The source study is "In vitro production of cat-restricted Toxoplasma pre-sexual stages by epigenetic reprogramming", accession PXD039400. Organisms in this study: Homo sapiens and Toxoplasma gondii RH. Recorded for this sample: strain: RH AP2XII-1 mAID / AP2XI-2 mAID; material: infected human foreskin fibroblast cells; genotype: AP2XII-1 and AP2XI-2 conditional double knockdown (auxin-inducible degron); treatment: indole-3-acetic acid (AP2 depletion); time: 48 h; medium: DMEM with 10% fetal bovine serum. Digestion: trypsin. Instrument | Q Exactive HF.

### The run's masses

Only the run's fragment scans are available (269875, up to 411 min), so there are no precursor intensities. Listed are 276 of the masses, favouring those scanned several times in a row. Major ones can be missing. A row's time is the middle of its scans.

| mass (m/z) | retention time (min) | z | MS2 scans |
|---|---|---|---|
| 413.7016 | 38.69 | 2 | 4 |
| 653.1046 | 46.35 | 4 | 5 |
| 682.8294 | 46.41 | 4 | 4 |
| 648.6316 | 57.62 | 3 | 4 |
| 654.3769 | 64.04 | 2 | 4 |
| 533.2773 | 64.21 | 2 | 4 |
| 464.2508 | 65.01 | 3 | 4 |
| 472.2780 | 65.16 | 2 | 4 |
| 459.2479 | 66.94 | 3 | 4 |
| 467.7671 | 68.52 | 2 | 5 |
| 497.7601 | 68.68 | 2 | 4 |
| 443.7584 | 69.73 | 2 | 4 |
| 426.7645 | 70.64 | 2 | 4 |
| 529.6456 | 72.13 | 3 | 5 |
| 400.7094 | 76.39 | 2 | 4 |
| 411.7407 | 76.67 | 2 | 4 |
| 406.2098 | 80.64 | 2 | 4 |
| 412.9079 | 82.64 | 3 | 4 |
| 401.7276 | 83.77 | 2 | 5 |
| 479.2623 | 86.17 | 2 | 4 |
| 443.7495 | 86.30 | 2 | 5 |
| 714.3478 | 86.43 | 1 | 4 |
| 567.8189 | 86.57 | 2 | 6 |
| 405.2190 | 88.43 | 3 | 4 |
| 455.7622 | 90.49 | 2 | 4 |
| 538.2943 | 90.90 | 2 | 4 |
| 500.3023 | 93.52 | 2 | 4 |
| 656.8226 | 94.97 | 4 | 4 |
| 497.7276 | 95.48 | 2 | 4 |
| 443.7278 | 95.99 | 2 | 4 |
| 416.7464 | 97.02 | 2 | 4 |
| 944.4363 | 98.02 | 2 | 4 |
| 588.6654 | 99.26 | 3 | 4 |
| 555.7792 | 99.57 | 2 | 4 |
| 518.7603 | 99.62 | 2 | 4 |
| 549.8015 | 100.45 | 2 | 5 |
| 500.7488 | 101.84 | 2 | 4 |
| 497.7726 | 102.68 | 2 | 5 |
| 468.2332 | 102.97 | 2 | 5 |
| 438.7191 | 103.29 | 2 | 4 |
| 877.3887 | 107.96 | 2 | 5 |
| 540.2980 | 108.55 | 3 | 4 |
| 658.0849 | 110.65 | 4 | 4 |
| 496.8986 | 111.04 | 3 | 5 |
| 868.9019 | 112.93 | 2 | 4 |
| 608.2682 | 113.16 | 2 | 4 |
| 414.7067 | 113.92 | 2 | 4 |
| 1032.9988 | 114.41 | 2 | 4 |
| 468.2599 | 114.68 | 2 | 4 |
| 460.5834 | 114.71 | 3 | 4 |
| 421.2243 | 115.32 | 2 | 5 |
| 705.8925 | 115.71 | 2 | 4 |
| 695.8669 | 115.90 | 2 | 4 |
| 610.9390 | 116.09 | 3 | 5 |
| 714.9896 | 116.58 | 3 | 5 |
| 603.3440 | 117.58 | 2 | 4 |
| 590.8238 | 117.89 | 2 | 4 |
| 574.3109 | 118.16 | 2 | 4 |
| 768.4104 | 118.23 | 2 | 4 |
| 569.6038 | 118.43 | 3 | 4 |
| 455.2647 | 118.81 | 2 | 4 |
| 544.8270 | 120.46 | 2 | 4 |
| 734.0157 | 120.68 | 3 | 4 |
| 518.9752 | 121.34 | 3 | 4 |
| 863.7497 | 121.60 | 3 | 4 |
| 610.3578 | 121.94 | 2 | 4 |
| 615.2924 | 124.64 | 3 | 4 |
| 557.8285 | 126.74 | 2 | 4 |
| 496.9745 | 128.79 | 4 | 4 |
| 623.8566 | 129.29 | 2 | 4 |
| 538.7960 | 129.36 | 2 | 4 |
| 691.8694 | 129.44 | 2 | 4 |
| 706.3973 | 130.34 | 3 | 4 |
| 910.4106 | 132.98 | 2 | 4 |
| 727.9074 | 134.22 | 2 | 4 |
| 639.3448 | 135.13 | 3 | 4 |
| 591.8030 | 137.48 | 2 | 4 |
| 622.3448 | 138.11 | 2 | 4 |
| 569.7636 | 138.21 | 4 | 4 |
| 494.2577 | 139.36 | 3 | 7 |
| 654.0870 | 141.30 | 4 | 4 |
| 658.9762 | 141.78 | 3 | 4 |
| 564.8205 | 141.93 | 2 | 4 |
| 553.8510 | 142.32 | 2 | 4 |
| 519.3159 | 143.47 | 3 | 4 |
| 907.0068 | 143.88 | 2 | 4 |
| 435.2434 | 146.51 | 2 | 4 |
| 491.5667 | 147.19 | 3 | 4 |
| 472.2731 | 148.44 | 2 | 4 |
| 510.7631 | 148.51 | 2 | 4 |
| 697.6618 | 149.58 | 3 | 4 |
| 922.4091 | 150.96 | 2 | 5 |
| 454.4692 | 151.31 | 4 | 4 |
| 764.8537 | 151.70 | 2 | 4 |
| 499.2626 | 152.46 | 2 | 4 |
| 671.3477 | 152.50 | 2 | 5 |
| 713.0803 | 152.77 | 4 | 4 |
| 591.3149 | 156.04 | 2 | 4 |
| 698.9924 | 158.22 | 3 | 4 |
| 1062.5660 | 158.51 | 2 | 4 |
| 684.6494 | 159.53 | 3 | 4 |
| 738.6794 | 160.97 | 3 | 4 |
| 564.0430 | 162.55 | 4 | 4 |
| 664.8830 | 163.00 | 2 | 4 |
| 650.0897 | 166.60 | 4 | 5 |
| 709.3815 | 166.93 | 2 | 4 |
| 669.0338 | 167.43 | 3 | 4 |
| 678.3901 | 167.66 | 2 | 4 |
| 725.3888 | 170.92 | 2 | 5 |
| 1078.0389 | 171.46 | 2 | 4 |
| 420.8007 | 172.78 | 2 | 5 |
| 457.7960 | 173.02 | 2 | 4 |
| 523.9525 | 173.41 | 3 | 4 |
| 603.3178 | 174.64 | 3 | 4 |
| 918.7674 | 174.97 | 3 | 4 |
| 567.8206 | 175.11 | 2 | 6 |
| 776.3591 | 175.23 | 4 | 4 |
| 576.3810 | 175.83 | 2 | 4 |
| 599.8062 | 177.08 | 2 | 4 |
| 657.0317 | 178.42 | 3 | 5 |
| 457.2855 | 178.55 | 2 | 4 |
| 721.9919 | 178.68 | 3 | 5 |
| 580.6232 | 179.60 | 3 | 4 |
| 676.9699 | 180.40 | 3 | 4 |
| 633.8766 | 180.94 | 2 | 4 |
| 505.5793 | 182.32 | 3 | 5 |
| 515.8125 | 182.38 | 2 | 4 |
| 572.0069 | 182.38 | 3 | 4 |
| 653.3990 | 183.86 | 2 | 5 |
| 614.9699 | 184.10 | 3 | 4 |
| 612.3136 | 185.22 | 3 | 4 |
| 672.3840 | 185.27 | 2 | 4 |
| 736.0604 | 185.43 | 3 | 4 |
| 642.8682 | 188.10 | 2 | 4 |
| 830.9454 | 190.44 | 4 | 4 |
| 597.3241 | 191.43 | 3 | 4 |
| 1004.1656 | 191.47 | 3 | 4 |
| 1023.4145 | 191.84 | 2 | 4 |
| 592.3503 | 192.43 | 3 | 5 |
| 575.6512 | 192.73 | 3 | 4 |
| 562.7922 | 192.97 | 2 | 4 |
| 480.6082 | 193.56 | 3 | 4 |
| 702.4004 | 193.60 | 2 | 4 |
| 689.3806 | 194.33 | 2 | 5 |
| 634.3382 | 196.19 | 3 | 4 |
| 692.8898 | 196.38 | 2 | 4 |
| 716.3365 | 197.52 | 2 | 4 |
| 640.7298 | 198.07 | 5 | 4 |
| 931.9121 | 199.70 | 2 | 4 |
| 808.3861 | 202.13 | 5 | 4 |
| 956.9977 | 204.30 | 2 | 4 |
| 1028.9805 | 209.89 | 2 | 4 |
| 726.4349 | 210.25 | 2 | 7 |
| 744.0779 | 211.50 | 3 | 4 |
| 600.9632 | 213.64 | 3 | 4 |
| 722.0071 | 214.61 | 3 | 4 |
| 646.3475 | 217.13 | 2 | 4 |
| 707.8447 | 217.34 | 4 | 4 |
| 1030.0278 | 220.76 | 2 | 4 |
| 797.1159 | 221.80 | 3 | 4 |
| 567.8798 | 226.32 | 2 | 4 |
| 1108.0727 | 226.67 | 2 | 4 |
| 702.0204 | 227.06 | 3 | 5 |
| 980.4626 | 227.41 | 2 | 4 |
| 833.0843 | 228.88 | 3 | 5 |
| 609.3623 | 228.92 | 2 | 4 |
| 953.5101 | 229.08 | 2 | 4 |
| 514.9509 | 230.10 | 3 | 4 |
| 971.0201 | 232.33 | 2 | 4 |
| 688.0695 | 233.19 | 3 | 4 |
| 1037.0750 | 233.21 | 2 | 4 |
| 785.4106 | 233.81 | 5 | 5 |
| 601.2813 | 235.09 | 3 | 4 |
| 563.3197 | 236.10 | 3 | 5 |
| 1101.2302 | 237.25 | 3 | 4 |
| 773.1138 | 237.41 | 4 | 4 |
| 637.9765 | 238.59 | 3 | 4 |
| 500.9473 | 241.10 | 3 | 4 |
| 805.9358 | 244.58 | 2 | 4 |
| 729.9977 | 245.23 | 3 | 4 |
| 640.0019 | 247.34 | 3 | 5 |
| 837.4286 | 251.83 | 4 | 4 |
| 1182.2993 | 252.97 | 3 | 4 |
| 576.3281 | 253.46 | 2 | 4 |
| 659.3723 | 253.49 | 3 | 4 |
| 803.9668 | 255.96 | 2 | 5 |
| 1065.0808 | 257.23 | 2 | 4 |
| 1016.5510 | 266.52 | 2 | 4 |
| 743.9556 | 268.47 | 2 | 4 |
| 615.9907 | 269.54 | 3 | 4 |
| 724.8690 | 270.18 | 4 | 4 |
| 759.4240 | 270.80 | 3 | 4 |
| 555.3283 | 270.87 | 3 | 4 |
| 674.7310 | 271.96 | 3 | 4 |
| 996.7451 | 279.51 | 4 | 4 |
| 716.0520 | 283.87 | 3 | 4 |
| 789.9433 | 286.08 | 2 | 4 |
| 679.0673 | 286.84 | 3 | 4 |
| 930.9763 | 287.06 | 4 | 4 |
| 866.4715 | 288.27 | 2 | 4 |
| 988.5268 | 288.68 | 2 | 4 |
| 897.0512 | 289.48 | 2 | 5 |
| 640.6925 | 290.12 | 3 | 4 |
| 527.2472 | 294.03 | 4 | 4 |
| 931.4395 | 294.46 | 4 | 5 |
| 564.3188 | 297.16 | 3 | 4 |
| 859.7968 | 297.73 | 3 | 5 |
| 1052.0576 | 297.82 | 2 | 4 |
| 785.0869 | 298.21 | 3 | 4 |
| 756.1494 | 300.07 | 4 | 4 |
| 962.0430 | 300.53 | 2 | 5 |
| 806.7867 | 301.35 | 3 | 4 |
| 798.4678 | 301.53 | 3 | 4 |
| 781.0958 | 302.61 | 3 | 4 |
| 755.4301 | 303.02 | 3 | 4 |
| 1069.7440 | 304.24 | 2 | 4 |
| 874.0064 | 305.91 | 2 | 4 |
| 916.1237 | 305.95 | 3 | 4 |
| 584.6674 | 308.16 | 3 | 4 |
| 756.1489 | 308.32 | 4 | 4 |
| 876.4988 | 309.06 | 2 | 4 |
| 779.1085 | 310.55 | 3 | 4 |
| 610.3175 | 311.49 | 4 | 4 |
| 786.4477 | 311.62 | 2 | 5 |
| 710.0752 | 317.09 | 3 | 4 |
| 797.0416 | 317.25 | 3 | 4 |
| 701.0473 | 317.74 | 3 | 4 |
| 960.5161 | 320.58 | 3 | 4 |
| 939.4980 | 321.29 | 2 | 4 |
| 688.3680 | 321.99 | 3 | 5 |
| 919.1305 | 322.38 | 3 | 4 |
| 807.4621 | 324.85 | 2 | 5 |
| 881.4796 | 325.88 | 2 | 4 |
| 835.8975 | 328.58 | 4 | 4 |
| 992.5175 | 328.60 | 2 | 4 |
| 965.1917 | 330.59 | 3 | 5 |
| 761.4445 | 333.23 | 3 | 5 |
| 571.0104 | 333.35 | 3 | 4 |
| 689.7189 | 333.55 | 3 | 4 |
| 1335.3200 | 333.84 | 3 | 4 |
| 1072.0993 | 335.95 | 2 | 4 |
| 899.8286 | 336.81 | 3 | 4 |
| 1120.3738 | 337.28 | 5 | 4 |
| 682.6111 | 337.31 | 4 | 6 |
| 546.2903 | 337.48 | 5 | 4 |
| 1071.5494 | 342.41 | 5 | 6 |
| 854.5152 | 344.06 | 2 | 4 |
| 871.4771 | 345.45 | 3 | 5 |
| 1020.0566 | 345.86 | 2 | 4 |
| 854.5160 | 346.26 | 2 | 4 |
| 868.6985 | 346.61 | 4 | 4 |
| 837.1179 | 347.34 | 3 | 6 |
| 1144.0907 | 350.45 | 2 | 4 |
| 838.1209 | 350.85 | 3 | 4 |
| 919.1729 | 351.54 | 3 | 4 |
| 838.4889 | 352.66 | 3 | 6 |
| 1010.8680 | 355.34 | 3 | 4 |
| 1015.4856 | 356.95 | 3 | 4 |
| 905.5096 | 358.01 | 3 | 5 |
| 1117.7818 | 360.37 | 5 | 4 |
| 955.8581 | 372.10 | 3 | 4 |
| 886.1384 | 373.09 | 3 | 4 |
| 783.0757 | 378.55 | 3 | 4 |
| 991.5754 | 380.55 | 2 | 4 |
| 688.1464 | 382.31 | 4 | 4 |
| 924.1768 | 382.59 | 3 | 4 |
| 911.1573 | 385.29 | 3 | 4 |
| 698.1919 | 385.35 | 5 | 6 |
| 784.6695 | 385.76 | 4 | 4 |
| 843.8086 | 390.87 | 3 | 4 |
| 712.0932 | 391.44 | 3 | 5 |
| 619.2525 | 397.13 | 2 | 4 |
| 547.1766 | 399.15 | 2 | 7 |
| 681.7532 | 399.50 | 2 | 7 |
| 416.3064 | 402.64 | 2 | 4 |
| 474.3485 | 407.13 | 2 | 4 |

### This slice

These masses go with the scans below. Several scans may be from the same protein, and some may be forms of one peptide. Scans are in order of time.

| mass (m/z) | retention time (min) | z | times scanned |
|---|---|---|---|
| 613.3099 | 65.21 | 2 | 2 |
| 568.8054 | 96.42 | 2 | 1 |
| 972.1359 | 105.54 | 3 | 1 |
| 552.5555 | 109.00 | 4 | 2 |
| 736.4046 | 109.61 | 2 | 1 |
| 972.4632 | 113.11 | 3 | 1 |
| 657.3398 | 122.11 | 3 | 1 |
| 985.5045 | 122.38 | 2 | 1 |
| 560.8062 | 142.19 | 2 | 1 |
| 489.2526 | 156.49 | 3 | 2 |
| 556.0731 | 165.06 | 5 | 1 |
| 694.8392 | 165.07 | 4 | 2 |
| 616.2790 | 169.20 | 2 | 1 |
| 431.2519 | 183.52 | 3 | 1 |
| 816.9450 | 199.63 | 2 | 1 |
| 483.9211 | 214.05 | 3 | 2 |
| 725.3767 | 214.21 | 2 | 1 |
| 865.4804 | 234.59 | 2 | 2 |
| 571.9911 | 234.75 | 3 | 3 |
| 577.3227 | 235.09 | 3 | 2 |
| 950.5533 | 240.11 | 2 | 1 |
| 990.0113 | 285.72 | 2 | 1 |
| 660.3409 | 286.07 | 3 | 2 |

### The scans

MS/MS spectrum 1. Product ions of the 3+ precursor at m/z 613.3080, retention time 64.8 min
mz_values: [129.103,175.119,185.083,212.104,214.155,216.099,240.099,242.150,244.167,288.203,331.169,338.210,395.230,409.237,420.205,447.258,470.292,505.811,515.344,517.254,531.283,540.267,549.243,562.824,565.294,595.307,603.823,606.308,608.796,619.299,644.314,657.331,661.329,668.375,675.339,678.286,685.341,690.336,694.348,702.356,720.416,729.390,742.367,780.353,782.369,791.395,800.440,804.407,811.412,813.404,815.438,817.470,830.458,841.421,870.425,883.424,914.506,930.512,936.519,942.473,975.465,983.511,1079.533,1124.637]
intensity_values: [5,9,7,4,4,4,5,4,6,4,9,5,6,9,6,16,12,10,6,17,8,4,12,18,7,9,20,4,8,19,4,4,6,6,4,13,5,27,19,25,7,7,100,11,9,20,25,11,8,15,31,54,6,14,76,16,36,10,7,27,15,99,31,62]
Top candidate: EQMNPNPIVLHTTTSR
Match probability: 0.90
Next best: none close
Protein: Glucose-6-phosphate 1-dehydrogenase (TGRH88_065050, A0A7J6JX68, Toxoplasma gondii)
Ion assignments: 175.119 -> y1; 240.099 -> b2-H2O; 562.824 -> y10 2+; 565.294 -> y5; 668.375 -> y12 2+; 702.356 -> y6; 815.438 -> y7; 914.506 -> y8; 1124.637 -> y10

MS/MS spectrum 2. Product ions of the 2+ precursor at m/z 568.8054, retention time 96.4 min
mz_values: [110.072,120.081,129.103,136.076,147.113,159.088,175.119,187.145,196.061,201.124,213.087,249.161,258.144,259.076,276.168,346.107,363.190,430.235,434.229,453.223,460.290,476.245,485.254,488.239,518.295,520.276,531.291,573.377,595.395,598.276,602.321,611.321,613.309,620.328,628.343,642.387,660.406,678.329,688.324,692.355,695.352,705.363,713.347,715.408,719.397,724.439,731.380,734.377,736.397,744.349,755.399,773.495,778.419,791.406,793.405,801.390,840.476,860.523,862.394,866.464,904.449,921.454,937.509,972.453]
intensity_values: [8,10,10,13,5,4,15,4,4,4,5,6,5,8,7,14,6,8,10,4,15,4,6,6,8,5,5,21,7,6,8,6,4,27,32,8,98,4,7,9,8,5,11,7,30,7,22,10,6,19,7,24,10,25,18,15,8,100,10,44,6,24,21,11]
Top candidate: EM[Oxidation]SLSLTALR
Match probability: 0.99
Next best: none close
Protein: Glucose-6-phosphate 1-dehydrogenase (TGRH88_065050, A0A7J6JX68, Toxoplasma gondii)
Ion assignments: 175.119 -> y1; 213.087 -> b2-CH4SO; 259.076 -> b2-H2O; 346.107 -> b3-H2O; 460.290 -> y4; 573.377 -> y5; 660.406 -> y6; 773.495 -> y7; 860.523 -> y8

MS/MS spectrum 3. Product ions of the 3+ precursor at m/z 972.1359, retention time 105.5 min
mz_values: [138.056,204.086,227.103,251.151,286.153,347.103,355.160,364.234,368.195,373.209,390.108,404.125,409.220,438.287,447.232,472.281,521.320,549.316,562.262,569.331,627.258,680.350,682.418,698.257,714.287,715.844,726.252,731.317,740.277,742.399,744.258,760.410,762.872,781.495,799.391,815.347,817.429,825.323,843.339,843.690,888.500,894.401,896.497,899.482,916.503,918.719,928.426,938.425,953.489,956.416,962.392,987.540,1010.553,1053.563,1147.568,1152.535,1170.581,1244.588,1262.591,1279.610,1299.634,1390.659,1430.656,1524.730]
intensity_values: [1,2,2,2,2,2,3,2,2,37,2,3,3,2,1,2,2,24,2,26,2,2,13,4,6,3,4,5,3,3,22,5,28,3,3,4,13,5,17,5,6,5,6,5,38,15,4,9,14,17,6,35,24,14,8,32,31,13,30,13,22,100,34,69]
Top candidate: HLLGQPNGVAC[Carbamidomethyl]DQPGAEC[Carbamidomethyl]GGDVLPVPEK
Match probability: 0.99
Next best: none close
Protein: Glucose-6-phosphate 1-dehydrogenase (TGRH88_065050, A0A7J6JX68, Toxoplasma gondii)
Ion assignments: 227.103 -> internal-PE; 251.151 -> b2; 347.103 -> internal-AC[Carbamidomethyl]D; 355.160 -> internal-PGAE; 364.234 -> b3; 368.195 -> internal-PNGV; 373.209 -> y3; 390.108 -> internal-C[Carbamidomethyl]GGD; 404.125 -> internal-C[Carbamidomethyl]DQ; 409.220 -> b8 2+; 472.281 -> y4; 521.320 -> a5; 549.316 -> b5; 569.331 -> y5; 682.418 -> y6; 742.399 -> b7-H2O; 760.410 -> b7; 762.872 -> y15 2+; 799.391 -> b16-H2O 2+; 817.429 -> b8; 899.482 -> b9-NH3; 916.503 -> b9; 987.540 -> b10; 1010.553 -> y10; 1147.568 -> b11; 1170.581 -> y11; 1244.588 -> b12-H2O; 1262.591 -> b12; 1299.634 -> y12; 1390.659 -> b13; 1524.730 -> y15

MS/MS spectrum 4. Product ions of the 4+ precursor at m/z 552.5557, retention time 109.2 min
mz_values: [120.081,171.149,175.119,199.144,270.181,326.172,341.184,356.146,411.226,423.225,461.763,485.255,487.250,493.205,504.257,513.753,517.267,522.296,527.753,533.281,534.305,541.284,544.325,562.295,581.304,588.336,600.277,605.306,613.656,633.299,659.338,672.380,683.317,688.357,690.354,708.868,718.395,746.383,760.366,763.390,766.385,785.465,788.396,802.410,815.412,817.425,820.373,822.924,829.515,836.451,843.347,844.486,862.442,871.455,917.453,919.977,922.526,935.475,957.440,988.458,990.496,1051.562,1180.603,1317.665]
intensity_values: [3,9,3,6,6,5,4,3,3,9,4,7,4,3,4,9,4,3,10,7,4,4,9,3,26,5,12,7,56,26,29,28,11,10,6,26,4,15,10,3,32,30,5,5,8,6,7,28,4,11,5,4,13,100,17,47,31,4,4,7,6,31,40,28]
Top candidate: VVAVPPLDVHEEHLQQQLR
Match probability: 0.99
Next best: none close
Protein: Glucose-6-phosphate 1-dehydrogenase (TGRH88_065050, A0A7J6JX68, Toxoplasma gondii)
Ion assignments: 171.149 -> a2; 175.119 -> y1; 199.144 -> b2; 270.181 -> b3; 326.172 -> internal-PLD; 423.225 -> internal-PPLD; 461.763 -> y7 2+; 522.296 -> internal-PPLDV; 544.325 -> y4; 581.304 -> y14 3+; 613.656 -> y15 3+; 659.338 -> y10 2+; 672.380 -> y5; 708.868 -> y11 2+; 766.385 -> y12 2+; 785.465 -> y6; 822.924 -> y13 2+; 862.442 -> y14-H2O 2+; 871.455 -> y14 2+; 919.977 -> y15 2+; 922.526 -> y7; 1051.562 -> y8; 1180.603 -> y9; 1317.665 -> y10
Looks chimeric with: ARFEELC[Carbamidomethyl]M[Oxidation]DYFR [z=3] - 485.255 -> y3; 504.257 -> b4; 600.277 -> y4; 633.299 -> b5; 746.383 -> b6

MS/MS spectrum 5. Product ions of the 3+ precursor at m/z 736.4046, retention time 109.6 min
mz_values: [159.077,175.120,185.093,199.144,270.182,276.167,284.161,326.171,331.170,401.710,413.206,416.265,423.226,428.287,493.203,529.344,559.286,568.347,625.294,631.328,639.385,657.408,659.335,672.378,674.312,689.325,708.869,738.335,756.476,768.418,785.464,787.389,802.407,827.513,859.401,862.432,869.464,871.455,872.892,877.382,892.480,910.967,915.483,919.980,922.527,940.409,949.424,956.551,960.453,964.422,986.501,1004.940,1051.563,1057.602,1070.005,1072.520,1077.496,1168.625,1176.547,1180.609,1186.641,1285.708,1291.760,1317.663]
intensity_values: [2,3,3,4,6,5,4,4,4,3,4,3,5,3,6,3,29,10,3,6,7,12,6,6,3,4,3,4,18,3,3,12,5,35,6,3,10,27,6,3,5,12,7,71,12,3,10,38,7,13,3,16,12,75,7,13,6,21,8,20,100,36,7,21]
The same neutral mass as scan 4, at another charge and at about the same time. Recurring here: scan 4's y7, y8, y9, y10, y10 2+, y11 2+, y14 2+ and y15 2+.
Top candidate: VVAVPPLDVHEEHLQQQLR
Match probability: 0.99
Next best: none close
Protein: Glucose-6-phosphate 1-dehydrogenase (TGRH88_065050, A0A7J6JX68, Toxoplasma gondii)
Ion assignments: 175.120 -> y1; 199.144 -> b2; 270.182 -> b3; 326.171 -> internal-PLD; 416.265 -> y3; 423.226 -> internal-PPLD; 659.335 -> y10 2+; 672.378 -> y5; 708.869 -> y11 2+; 768.418 -> b14 2+; 785.464 -> y6; 871.455 -> y14 2+; 910.967 -> y15-H2O 2+; 919.980 -> y15 2+; 922.527 -> y7; 1051.563 -> y8; 1180.609 -> y9; 1317.663 -> y10

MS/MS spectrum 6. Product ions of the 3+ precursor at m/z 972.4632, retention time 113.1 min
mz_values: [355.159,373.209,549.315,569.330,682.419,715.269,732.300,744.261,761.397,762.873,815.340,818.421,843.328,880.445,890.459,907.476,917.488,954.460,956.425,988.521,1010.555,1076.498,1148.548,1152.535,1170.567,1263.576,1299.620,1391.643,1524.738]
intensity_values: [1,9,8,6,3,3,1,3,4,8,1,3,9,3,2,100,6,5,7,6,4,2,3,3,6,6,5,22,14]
Compared with scan 3, the neutral mass is about 0.98 Da heavier. The peaks in common include that scan's b5, y3, y5, y6, y10, y12, y15 and y15 2+. Moved by the same mass: that scan's b7 to 761.397, b8 to 818.421, b9 to 917.488, b10 to 988.521, b11 to 1148.548.
Top candidate: HLLGQPN[Deamidated]GVAC[Carbamidomethyl]DQPGAEC[Carbamidomethyl]GGDVLPVPEK
Match probability: 0.98
Next best: none close
Protein: Glucose-6-phosphate 1-dehydrogenase (TGRH88_065050, A0A7J6JX68, Toxoplasma gondii)
Ion assignments: 373.209 -> y3; 549.315 -> b5; 569.330 -> y5; 682.419 -> y6; 761.397 -> b7; 762.873 -> y15 2+; 818.421 -> b8; 917.488 -> b9; 988.521 -> b10; 1010.555 -> y10; 1148.548 -> b11; 1263.576 -> b12; 1299.620 -> y12; 1391.643 -> b13; 1524.738 -> y15

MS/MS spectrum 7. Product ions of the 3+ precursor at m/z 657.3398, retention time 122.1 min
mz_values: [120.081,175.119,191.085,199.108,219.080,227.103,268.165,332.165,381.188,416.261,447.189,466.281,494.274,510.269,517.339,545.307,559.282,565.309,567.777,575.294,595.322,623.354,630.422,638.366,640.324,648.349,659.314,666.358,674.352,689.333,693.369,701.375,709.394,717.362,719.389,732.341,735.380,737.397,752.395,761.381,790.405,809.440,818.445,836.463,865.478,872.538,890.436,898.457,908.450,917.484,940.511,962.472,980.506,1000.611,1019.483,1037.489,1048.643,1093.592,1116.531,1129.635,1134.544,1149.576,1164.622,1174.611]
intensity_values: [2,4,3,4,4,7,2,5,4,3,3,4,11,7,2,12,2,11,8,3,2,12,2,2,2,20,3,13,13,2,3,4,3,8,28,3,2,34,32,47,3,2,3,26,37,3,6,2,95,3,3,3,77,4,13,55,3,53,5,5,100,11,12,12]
Top candidate: AATHLATAVPEFSEELQR
Match probability: 0.99
Next best: none close
Protein: Glucose-6-phosphate 1-dehydrogenase (TGRH88_065050, A0A7J6JX68, Toxoplasma gondii)
Ion assignments: 120.081 -> imm. F; 175.119 -> y1; 199.108 -> internal-PE-CO; 227.103 -> internal-PE; 268.165 -> internal-AVP; 381.188 -> b4; 416.261 -> y3; 466.281 -> a5; 494.274 -> b5; 545.307 -> y4; 565.309 -> b6; 567.777 -> y9 2+; 638.366 -> a7; 648.349 -> b7-H2O; 666.358 -> b7; 674.352 -> y5; 719.389 -> b8-H2O; 737.397 -> b8; 761.381 -> y6; 818.445 -> b9-H2O; 836.463 -> b9; 890.436 -> y7-H2O; 898.457 -> b17 2+; 908.450 -> y7; 1019.483 -> y8-H2O; 1037.489 -> y8; 1116.531 -> y9-H2O; 1134.544 -> y9
Looks chimeric with: M[Oxidation]ALDIEIATYR [z=2] - 219.080 -> b2; 332.165 -> b3; 447.189 -> b4; 510.269 -> y4; 623.354 -> y5; 752.395 -> y6; 865.478 -> y7; 980.506 -> y8; 1093.592 -> y9; 1164.622 -> y10

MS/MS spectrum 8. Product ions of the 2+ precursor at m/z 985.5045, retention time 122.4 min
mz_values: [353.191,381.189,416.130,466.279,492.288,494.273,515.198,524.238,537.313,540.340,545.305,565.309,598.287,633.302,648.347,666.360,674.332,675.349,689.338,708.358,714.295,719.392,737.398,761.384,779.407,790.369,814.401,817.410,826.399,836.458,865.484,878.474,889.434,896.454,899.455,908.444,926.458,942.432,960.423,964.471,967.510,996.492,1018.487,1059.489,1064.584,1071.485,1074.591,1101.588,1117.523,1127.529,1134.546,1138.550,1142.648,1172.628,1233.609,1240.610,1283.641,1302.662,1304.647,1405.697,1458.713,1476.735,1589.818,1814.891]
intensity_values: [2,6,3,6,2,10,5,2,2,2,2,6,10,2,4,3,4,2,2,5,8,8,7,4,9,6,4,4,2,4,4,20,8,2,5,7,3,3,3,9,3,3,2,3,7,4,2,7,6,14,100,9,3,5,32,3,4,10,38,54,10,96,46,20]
The same neutral mass as scan 7, at another charge and at about the same time. Shared peaks include that scan's b6, b7, b8, b9, y4, y6, y7 and y9.
Top candidate: AATHLATAVPEFSEELQR
Match probability: 0.99
Next best: none close
Protein: Glucose-6-phosphate 1-dehydrogenase (TGRH88_065050, A0A7J6JX68, Toxoplasma gondii)
Ion assignments: 353.191 -> a4; 381.189 -> b4; 466.279 -> a5; 494.273 -> b5; 537.313 -> a6; 545.305 -> y4; 565.309 -> b6; 648.347 -> b7-H2O; 666.360 -> b7; 719.392 -> b8-H2O; 737.398 -> b8; 761.384 -> y6; 836.458 -> b9; 889.434 -> b17-H2O 2+; 908.444 -> y7; 1117.523 -> y9-NH3; 1134.546 -> y9; 1233.609 -> y10; 1304.647 -> y11; 1405.697 -> y12; 1458.713 -> y13-H2O; 1476.735 -> y13; 1589.818 -> y14

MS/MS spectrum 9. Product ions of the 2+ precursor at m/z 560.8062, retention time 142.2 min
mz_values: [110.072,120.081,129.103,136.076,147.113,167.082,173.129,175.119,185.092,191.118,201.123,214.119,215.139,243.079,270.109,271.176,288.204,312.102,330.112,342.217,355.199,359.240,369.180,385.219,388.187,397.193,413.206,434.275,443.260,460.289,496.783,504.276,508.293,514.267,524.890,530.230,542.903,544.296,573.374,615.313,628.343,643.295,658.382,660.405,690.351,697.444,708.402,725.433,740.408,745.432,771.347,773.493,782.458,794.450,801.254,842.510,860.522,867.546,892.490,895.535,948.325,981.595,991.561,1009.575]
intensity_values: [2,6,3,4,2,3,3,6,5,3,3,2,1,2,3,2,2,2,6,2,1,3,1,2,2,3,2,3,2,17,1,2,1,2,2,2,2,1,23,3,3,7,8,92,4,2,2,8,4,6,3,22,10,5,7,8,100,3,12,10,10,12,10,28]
Relative to scan 2, this peptide measures about 16.00 Da lighter. Recurring here: that scan's y1, y4, y5, y6, y7 and y8.
Top candidate: EMSLSLTALR
Match probability: 0.99
Next best: none close
Protein: Glucose-6-phosphate 1-dehydrogenase (TGRH88_065050, A0A7J6JX68, Toxoplasma gondii)
Ion assignments: 173.129 -> internal-SL-CO; 175.119 -> y1; 201.123 -> internal-SL; 215.139 -> internal-LT; 243.079 -> b2-H2O; 271.176 -> y2-NH3; 288.204 -> y2; 330.112 -> b3-H2O; 342.217 -> y3-NH3; 359.240 -> y3; 443.260 -> y4-NH3; 460.289 -> y4; 530.230 -> b5-H2O; 573.374 -> y5; 660.405 -> y6; 773.493 -> y7; 842.510 -> y8-H2O; 860.522 -> y8; 991.561 -> y9

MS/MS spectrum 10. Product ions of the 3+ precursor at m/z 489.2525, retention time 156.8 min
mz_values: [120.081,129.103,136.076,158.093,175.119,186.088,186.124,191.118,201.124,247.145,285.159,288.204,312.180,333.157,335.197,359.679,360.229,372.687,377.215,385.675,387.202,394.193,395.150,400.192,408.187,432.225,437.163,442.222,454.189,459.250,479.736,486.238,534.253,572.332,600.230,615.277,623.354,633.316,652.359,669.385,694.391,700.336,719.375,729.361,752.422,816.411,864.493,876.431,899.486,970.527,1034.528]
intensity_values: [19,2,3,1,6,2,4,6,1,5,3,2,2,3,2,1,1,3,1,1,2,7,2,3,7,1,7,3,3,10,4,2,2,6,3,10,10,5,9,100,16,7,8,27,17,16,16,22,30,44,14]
Top candidate: FANVAFM[Oxidation]PLFHR
Match probability: 0.99
Next best: none close
Protein: Glucose-6-phosphate 1-dehydrogenase (TGRH88_065050, A0A7J6JX68, Toxoplasma gondii)
Ion assignments: 120.081 -> imm. F; 158.093 -> y1-NH3; 175.119 -> y1; 186.088 -> internal-AN; 191.118 -> a2; 285.159 -> internal-ANV; 312.180 -> y2; 333.157 -> b3; 335.197 -> y5 2+; 432.225 -> b4; 442.222 -> y3-NH3; 459.250 -> y3; 486.238 -> b5-NH3; 572.332 -> y4; 652.359 -> y5-NH3; 669.385 -> y5; 752.422 -> y6-CH4SO; 816.411 -> y6; 899.486 -> y7-CH4SO; 970.527 -> y8-CH4SO; 1034.528 -> y8

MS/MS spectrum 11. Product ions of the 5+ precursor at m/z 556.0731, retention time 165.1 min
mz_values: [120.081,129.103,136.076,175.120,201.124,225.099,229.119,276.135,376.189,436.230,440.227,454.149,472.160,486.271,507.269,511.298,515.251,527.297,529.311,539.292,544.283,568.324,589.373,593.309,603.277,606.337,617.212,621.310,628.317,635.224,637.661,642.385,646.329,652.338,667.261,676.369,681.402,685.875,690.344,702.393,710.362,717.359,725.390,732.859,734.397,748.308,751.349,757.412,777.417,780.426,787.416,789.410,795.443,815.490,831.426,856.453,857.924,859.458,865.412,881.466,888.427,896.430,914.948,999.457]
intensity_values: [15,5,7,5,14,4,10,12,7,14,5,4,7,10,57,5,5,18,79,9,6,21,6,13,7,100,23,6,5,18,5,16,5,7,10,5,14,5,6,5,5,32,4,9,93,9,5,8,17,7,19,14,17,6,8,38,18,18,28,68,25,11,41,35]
Top candidate: SHC[Carbamidomethyl]SYLQGLYDRPADFANLGNHLK
Match probability: 0.90
Next best: none close
Protein: Glucose-6-phosphate 1-dehydrogenase (TGRH88_065050, A0A7J6JX68, Toxoplasma gondii)
Ion assignments: 120.081 -> imm. F; 129.103 -> y1-H2O; 136.076 -> imm. Y; 225.099 -> b2; 454.149 -> b4-H2O; 472.160 -> b4; 511.298 -> y4; 568.324 -> y5; 617.212 -> b5-H2O; 635.224 -> b5; 681.402 -> y6; 748.308 -> b6; 795.443 -> y7
Looks chimeric with: DLFQVAFNR [z=2] - 175.120 -> y1; 229.119 -> b2; 376.189 -> b3; 436.230 -> y3; 507.269 -> y4; 606.337 -> y5; 734.397 -> y6; 881.466 -> y7

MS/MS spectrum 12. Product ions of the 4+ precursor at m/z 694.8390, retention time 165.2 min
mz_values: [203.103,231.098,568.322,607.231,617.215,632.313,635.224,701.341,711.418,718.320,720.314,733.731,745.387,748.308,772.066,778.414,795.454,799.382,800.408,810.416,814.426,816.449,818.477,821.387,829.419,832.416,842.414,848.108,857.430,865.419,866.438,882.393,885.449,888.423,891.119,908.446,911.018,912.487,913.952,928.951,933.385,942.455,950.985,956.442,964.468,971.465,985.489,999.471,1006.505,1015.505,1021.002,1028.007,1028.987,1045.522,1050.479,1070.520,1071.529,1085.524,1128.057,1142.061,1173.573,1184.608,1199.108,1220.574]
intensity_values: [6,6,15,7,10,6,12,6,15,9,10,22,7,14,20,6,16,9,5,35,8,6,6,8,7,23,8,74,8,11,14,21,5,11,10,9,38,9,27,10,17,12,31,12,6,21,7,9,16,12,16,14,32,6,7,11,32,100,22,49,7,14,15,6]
The same neutral mass as scan 11, at another charge and at about the same time. The peaks in common include scan 11's b5, b6, y5 and y7.
Top candidate: SHC[Carbamidomethyl]SYLQGLYDRPADFANLGNHLK
Match probability: 0.90
Next best: none close
Protein: Glucose-6-phosphate 1-dehydrogenase (TGRH88_065050, A0A7J6JX68, Toxoplasma gondii)
Ion assignments: 568.322 -> y5; 607.231 -> a5; 617.215 -> b5-H2O; 635.224 -> b5; 720.314 -> a6; 748.308 -> b6; 778.414 -> y7-NH3; 795.454 -> y7; 882.393 -> b15 2+; 933.385 -> b8; 950.985 -> y17 2+; 1006.505 -> y18-NH3 2+

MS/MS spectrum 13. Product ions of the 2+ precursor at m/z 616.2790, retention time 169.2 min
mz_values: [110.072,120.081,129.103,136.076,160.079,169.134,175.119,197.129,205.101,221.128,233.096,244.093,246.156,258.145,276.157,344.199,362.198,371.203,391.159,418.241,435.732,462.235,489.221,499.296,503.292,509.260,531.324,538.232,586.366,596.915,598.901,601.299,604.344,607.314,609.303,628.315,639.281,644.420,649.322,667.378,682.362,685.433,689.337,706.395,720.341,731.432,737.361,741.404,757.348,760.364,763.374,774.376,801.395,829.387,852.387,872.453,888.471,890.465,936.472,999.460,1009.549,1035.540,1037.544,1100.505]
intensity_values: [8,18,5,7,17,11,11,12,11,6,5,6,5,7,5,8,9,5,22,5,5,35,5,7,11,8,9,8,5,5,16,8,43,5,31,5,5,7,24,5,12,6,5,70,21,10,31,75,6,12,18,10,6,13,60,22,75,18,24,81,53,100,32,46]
Top candidate: MTFDQFWEK
Match probability: 0.99
Next best: none close
Protein: Glucose-6-phosphate 1-dehydrogenase (TGRH88_065050, A0A7J6JX68, Toxoplasma gondii)
Ion assignments: 120.081 -> imm. F; 129.103 -> y1-H2O; 205.101 -> a2; 233.096 -> b2; 258.145 -> y2-H2O; 276.157 -> y2; 391.159 -> internal-FDQ; 462.235 -> y3; 538.232 -> internal-FDQF; 609.303 -> y4; 720.341 -> y5-NH3; 737.361 -> y5; 852.387 -> y6; 999.460 -> y7; 1100.505 -> y8

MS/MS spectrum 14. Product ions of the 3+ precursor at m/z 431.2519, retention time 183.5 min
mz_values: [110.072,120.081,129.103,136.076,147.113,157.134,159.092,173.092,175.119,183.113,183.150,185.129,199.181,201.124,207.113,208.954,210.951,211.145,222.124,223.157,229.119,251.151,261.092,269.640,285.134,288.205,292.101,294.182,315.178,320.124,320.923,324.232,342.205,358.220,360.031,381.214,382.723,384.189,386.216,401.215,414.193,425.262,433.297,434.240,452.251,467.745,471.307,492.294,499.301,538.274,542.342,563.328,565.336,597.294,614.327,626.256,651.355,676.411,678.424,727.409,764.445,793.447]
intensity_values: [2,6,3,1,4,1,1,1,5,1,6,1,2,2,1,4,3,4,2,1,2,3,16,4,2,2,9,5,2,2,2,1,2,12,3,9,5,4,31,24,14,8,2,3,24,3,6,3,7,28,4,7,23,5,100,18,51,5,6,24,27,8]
Top candidate: RASAIDLLASFK
Match probability: 0.99
Next best: none close
Protein: Glucose-6-phosphate 1-dehydrogenase (TGRH88_065050, A0A7J6JX68, Toxoplasma gondii)
Ion assignments: 120.081 -> imm. F; 129.103 -> y1-H2O; 147.113 -> y1; 157.134 -> internal-AI-CO; 185.129 -> internal-AI; 201.124 -> internal-ID-CO; 229.119 -> internal-ID; 294.182 -> y2; 315.178 -> b3; 342.205 -> internal-IDL; 358.220 -> a4; 381.214 -> y3; 386.216 -> b4; 434.240 -> y4-H2O; 452.251 -> y4; 471.307 -> a5; 499.301 -> b5; 565.336 -> y5; 614.327 -> b6; 678.424 -> y6; 727.409 -> b7; 793.447 -> y7

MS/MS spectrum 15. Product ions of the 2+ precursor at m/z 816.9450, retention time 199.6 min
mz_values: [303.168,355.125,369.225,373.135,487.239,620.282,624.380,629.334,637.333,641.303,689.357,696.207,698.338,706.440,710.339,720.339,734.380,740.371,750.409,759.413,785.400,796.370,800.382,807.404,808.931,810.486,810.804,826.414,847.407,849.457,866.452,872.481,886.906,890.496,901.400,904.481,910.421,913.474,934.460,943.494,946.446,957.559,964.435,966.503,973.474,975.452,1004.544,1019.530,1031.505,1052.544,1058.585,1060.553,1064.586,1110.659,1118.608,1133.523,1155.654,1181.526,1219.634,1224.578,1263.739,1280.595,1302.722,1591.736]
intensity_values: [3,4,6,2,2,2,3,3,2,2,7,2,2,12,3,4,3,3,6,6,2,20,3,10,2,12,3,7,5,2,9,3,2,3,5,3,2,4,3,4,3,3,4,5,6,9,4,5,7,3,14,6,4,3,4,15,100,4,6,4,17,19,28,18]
Top candidate: SSGVFPTFSVAAIPPR
Match probability: 0.99
Next best: none close
Protein: Glucose-6-phosphate 1-dehydrogenase (TGRH88_065050, A0A7J6JX68, Toxoplasma gondii)
Ion assignments: 369.225 -> y3; 624.380 -> y6; 810.486 -> y8; 910.421 -> b9; 957.559 -> y9; 1058.585 -> y10; 1155.654 -> y11; 1302.722 -> y12
Looks chimeric with: EENLISATPDVFC[Carbamidomethyl]FHATENVR [z=3] - 373.135 -> b3; 689.357 -> y6; 826.414 -> y7; 1133.523 -> y9; 1591.736 -> y13

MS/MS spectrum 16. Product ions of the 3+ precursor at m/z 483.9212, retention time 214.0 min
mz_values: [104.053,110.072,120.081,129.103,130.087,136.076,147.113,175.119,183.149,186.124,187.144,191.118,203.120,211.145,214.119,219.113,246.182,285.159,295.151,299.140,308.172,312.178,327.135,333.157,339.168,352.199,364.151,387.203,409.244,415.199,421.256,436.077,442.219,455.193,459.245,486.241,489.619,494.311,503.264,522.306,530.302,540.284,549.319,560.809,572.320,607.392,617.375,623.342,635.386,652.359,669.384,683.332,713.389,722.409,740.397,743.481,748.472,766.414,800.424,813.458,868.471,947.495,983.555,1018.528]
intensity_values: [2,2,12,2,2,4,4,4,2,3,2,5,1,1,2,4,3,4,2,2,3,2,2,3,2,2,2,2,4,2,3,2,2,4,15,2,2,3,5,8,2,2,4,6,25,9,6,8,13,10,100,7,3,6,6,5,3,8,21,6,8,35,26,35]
Relative to scan 10, this peptide measures about 15.99 Da lighter. Recurring here: that scan's b3, y1, y2, y3 and y5. Moved by the same mass: that scan's y6 to 800.424, y8 to 1018.528.
Top candidate: FANVAFMPLFHR
Match probability: 0.99
Next best: none close
Protein: Glucose-6-phosphate 1-dehydrogenase (TGRH88_065050, A0A7J6JX68, Toxoplasma gondii)
Ion assignments: 104.053 -> imm. M; 110.072 -> imm. H; 120.081 -> imm. F; 175.119 -> y1; 183.149 -> internal-PL-CO; 186.124 -> internal-NV-CO; 191.118 -> a2; 211.145 -> internal-PL; 214.119 -> internal-NV; 219.113 -> b2; 295.151 -> y2-NH3; 312.178 -> y2; 333.157 -> b3; 415.199 -> b4-NH3; 442.219 -> y3-NH3; 459.245 -> y3; 486.241 -> b5-NH3; 503.264 -> b5; 652.359 -> y5-NH3; 669.384 -> y5; 800.424 -> y6; 947.495 -> y7; 1018.528 -> y8
Looks chimeric with: LTLHGLLQYYVK [z=3] - 147.113 -> y1; 246.182 -> y2; 409.244 -> y3; 522.306 -> b5; 635.386 -> b6; 748.472 -> b7; 983.555 -> y8

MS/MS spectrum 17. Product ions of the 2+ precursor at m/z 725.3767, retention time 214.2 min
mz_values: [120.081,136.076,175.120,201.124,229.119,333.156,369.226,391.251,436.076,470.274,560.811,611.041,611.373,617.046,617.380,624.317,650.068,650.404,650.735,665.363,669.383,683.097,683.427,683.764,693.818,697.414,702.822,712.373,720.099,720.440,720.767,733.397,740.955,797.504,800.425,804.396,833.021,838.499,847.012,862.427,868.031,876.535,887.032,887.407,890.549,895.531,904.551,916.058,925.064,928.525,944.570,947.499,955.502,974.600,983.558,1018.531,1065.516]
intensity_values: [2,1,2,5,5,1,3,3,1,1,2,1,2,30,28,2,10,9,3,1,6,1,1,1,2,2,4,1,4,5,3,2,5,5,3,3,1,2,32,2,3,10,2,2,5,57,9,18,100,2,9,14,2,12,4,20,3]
Same neutral mass as scan 16, at another charge and at about the same time. Shared peaks include scan 16's b3, y1, y5, y6, y7 and y8.
Top candidate: FANVAFMPLFHR
Match probability: 0.90
Next best: none close
Protein: Glucose-6-phosphate 1-dehydrogenase (TGRH88_065050, A0A7J6JX68, Toxoplasma gondii)
Ion assignments: 120.081 -> imm. F; 175.120 -> y1; 333.156 -> b3; 669.383 -> y5; 800.425 -> y6; 947.499 -> y7; 1018.531 -> y8

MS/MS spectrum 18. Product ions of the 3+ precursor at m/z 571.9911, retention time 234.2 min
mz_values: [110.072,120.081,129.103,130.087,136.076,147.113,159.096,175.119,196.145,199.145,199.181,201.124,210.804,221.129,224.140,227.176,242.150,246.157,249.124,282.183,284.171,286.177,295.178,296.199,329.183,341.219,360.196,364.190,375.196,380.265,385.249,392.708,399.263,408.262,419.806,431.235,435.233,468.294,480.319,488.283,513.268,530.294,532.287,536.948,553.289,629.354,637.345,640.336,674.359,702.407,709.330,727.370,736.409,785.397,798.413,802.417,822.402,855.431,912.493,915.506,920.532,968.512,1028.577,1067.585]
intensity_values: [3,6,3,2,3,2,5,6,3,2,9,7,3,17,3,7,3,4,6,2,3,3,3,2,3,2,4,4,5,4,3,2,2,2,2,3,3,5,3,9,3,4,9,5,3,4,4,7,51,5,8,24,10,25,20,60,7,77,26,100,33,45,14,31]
Top candidate: TFLSVVVLGASGDLAHK
Match probability: 0.99
Next best: none close
Protein: Glucose-6-phosphate 1-dehydrogenase (TGRH88_065050, A0A7J6JX68, Toxoplasma gondii)
Ion assignments: 110.072 -> imm. H; 120.081 -> imm. F; 129.103 -> y1-H2O; 130.087 -> y1-NH3; 147.113 -> y1; 221.129 -> a2; 242.150 -> internal-LGA; 249.124 -> b2; 284.171 -> y2; 286.177 -> internal-SVV; 329.183 -> internal-LGAS; 341.219 -> internal-VLGA; 364.190 -> y7 2+; 399.263 -> internal-LSVV; 431.235 -> b4-H2O; 468.294 -> y4; 530.294 -> b5-H2O; 629.354 -> b6-H2O; 640.336 -> y6; 727.370 -> y7; 798.413 -> y8; 855.431 -> y9; 968.512 -> y10; 1067.585 -> y11
Looks chimeric with: LLLQWLEAR [z=2] - 175.119 -> y1; 227.176 -> b2; 246.157 -> y2; 375.196 -> y3; 488.283 -> y4; 674.359 -> y5; 802.417 -> y6; 915.506 -> y7

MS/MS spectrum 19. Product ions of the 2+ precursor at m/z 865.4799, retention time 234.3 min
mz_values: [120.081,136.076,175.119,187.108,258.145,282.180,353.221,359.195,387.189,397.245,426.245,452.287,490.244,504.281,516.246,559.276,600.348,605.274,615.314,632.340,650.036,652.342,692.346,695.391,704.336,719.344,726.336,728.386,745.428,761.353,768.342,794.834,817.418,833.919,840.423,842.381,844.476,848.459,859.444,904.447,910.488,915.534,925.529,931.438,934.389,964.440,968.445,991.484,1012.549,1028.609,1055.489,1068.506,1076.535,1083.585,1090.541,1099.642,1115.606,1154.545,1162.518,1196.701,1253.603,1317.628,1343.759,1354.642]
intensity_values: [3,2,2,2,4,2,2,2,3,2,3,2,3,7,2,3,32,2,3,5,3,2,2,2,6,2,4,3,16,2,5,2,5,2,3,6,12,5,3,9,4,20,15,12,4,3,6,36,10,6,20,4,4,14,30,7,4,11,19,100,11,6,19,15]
Top candidate: SVAEFPALAVLQSGNVK
Match probability: 0.99
Next best: none close
Protein: Glucose-6-phosphate 1-dehydrogenase (TGRH88_065050, A0A7J6JX68, Toxoplasma gondii)
Ion assignments: 120.081 -> imm. F; 187.108 -> b2; 258.145 -> b3; 282.180 -> internal-PAL; 353.221 -> internal-PALA; 359.195 -> a4; 387.189 -> b4; 452.287 -> internal-PALAV; 504.281 -> y5; 516.246 -> b5-H2O; 615.314 -> y6-NH3; 632.340 -> y6; 728.386 -> y7-NH3; 745.428 -> y7; 844.476 -> y8; 915.534 -> y9; 1028.609 -> y10; 1099.642 -> y11; 1196.701 -> y12; 1343.759 -> y13

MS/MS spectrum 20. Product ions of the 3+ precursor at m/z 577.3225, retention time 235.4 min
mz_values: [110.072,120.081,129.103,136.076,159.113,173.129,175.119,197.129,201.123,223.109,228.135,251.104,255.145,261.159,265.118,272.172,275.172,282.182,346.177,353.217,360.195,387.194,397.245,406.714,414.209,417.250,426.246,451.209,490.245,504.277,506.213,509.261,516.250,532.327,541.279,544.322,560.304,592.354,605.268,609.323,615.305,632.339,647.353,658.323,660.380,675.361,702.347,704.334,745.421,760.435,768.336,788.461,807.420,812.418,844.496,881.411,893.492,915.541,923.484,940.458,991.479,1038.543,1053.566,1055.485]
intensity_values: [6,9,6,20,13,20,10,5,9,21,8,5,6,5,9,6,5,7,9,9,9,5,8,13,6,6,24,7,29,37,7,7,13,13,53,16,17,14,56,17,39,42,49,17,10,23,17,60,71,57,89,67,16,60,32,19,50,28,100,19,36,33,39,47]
The same neutral mass as scan 19, at another charge. Recurring here: that scan's b4, y5, y6, y7, y8 and y9.
Top candidate: SVAEFPALAVLQSGNVK
Match probability: 0.99
Next best: none close
Protein: Glucose-6-phosphate 1-dehydrogenase (TGRH88_065050, A0A7J6JX68, Toxoplasma gondii)
Ion assignments: 120.081 -> imm. F; 129.103 -> y1-H2O; 159.113 -> a2; 282.182 -> internal-PAL; 387.194 -> b4; 417.250 -> y4; 504.277 -> y5; 516.250 -> b5-H2O; 615.305 -> y6-NH3; 632.339 -> y6; 702.347 -> b7; 745.421 -> y7; 844.496 -> y8; 915.541 -> y9

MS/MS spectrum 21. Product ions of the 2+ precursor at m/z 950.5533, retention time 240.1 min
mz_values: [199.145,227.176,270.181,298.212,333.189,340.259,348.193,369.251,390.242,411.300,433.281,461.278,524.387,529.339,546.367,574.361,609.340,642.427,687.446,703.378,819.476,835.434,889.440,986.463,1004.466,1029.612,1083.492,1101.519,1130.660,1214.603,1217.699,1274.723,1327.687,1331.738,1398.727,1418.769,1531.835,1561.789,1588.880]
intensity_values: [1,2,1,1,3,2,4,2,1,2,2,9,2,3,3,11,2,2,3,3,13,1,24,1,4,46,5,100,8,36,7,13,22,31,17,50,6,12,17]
Top candidate: VVIGLSGGSTPLPIYSALR
Match probability: 0.99
Next best: none close
Protein: Glucose-6-phosphate 1-dehydrogenase (TGRH88_065050, A0A7J6JX68, Toxoplasma gondii)
Ion assignments: 199.145 -> b2; 270.181 -> internal-VIG; 369.251 -> b4; 609.340 -> y5; 819.476 -> y7; 1029.612 -> y9; 1130.660 -> y10; 1217.699 -> y11; 1274.723 -> y12; 1331.738 -> y13; 1418.769 -> y14; 1588.880 -> y16

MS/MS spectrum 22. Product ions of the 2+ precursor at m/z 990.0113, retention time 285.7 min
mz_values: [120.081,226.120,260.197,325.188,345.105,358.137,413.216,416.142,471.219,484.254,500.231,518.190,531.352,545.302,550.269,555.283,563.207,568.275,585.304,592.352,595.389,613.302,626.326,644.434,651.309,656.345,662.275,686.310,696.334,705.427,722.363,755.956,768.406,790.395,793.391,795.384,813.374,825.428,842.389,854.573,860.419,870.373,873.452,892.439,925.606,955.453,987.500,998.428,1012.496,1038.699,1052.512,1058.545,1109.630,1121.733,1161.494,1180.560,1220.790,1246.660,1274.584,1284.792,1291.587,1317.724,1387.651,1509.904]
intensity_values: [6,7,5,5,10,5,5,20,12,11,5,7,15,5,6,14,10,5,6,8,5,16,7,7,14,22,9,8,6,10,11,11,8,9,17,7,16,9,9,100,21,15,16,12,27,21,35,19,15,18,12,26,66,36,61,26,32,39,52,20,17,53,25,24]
Top candidate: NDDAFVAHGAYLLFNAIK
Match probability: 0.99
Next best: none close
Protein: Glucose-6-phosphate 1-dehydrogenase (TGRH88_065050, A0A7J6JX68, Toxoplasma gondii)
Ion assignments: 120.081 -> imm. F; 260.197 -> y2; 345.105 -> b3; 416.142 -> b4; 563.207 -> b5; 592.352 -> y5; 662.275 -> b6; 705.427 -> y6; 860.419 -> b16 2+; 870.373 -> b8; 998.428 -> b10; 1109.630 -> y10; 1161.494 -> b11; 1274.584 -> b12; 1317.724 -> y12; 1387.651 -> b13
Looks chimeric with: INQDPQVM[Oxidation]LAPLISIALK [z=2] - 471.219 -> b4; 531.352 -> y5; 568.275 -> b5; 644.434 -> y6; 696.334 -> b6; 854.573 -> y8; 925.606 -> y9; 1284.792 -> y12; 1509.904 -> y14

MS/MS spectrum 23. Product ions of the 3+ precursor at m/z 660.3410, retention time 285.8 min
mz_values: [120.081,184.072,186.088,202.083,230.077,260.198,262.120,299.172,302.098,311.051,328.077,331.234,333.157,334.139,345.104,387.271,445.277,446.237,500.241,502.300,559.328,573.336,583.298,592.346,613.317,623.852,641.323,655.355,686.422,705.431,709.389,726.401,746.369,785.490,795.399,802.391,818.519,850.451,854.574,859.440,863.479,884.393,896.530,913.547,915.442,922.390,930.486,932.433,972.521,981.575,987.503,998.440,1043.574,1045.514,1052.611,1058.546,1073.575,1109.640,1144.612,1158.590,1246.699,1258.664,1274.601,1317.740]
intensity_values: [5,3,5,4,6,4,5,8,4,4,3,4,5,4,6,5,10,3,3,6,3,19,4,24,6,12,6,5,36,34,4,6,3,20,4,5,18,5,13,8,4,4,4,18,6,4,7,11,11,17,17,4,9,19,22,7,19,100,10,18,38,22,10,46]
Same neutral mass as scan 22, at another charge and at about the same time. Shared peaks include that scan's b3, b10, b12, y2, y5, y6, y10 and y12.
Top candidate: NDDAFVAHGAYLLFNAIK
Match probability: 0.99
Next best: none close
Protein: Glucose-6-phosphate 1-dehydrogenase (TGRH88_065050, A0A7J6JX68, Toxoplasma gondii)
Ion assignments: 120.081 -> imm. F; 186.088 -> internal-NA; 202.083 -> a2; 230.077 -> b2; 260.198 -> y2; 262.120 -> internal-FN; 299.172 -> internal-NAI; 302.098 -> internal-DDA; 328.077 -> b3-NH3; 331.234 -> y3; 333.157 -> internal-FNA; 334.139 -> internal-DAF; 345.104 -> b3; 445.277 -> y4; 592.346 -> y5; 623.852 -> y11 2+; 705.431 -> y6; 818.519 -> y7; 981.575 -> y8; 998.440 -> b10; 1052.611 -> y9; 1109.640 -> y10; 1246.699 -> y11; 1274.601 -> b12; 1317.740 -> y12

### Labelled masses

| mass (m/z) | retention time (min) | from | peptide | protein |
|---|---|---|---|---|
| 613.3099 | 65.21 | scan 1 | EQMNPNPIVLHTTTSR | Glucose-6-phosphate 1-dehydrogenase (A0A7J6JX68) |
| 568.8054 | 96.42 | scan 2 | EM[Oxidation]SLSLTALR | Glucose-6-phosphate 1-dehydrogenase (A0A7J6JX68) |
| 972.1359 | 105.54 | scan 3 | HLLGQPNGVAC[Carbamidomethyl]DQPGAEC[Carbamidomethyl]GGDVLPVPEK | Glucose-6-phosphate 1-dehydrogenase (A0A7J6JX68) |
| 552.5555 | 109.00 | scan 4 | VVAVPPLDVHEEHLQQQLR | Glucose-6-phosphate 1-dehydrogenase (A0A7J6JX68) |
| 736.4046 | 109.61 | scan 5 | VVAVPPLDVHEEHLQQQLR | Glucose-6-phosphate 1-dehydrogenase (A0A7J6JX68) |
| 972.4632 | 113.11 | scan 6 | HLLGQPN[Deamidated]GVAC[Carbamidomethyl]DQPGAEC[Carbamidomethyl]GGDVLPVPEK | Glucose-6-phosphate 1-dehydrogenase (A0A7J6JX68) |
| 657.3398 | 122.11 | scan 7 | AATHLATAVPEFSEELQR | Glucose-6-phosphate 1-dehydrogenase (A0A7J6JX68) |
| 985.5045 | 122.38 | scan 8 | AATHLATAVPEFSEELQR | Glucose-6-phosphate 1-dehydrogenase (A0A7J6JX68) |
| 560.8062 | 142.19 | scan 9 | EMSLSLTALR | Glucose-6-phosphate 1-dehydrogenase (A0A7J6JX68) |
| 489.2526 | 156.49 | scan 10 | FANVAFM[Oxidation]PLFHR | Glucose-6-phosphate 1-dehydrogenase (A0A7J6JX68) |
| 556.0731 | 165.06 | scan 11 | SHC[Carbamidomethyl]SYLQGLYDRPADFANLGNHLK | Glucose-6-phosphate 1-dehydrogenase (A0A7J6JX68) |
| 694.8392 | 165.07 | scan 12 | SHC[Carbamidomethyl]SYLQGLYDRPADFANLGNHLK | Glucose-6-phosphate 1-dehydrogenase (A0A7J6JX68) |
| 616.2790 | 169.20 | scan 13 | MTFDQFWEK | Glucose-6-phosphate 1-dehydrogenase (A0A7J6JX68) |
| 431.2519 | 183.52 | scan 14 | RASAIDLLASFK | Glucose-6-phosphate 1-dehydrogenase (A0A7J6JX68) |
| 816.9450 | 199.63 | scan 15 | SSGVFPTFSVAAIPPR | Glucose-6-phosphate 1-dehydrogenase (A0A7J6JX68) |
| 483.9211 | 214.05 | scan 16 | FANVAFMPLFHR | Glucose-6-phosphate 1-dehydrogenase (A0A7J6JX68) |
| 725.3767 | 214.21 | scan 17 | FANVAFMPLFHR | Glucose-6-phosphate 1-dehydrogenase (A0A7J6JX68) |
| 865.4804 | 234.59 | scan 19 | SVAEFPALAVLQSGNVK | Glucose-6-phosphate 1-dehydrogenase (A0A7J6JX68) |
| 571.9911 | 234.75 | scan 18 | TFLSVVVLGASGDLAHK | Glucose-6-phosphate 1-dehydrogenase (A0A7J6JX68) |
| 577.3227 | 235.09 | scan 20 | SVAEFPALAVLQSGNVK | Glucose-6-phosphate 1-dehydrogenase (A0A7J6JX68) |
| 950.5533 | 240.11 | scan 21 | VVIGLSGGSTPLPIYSALR | Glucose-6-phosphate 1-dehydrogenase (A0A7J6JX68) |
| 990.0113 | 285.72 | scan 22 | NDDAFVAHGAYLLFNAIK | Glucose-6-phosphate 1-dehydrogenase (A0A7J6JX68) |
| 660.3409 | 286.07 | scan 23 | NDDAFVAHGAYLLFNAIK | Glucose-6-phosphate 1-dehydrogenase (A0A7J6JX68) |

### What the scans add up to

- Scans 1, 2, 3, 4, 5, 6, 7, 8, 9, 10, 11, 12, 13, 14, 15, 16, 17, 18, 19, 20, 21, 22 and 23: 14 peptides of Glucose-6-phosphate 1-dehydrogenase (TGRH88_065050, A0A7J6JX68, Toxoplasma gondii). These scans cover residues 37-52, 77-94, 105-123, 137-154, 193-220, 279-294, 338-373, 377-393, 422-430, 445-480 and 561-582 of its 878 residues.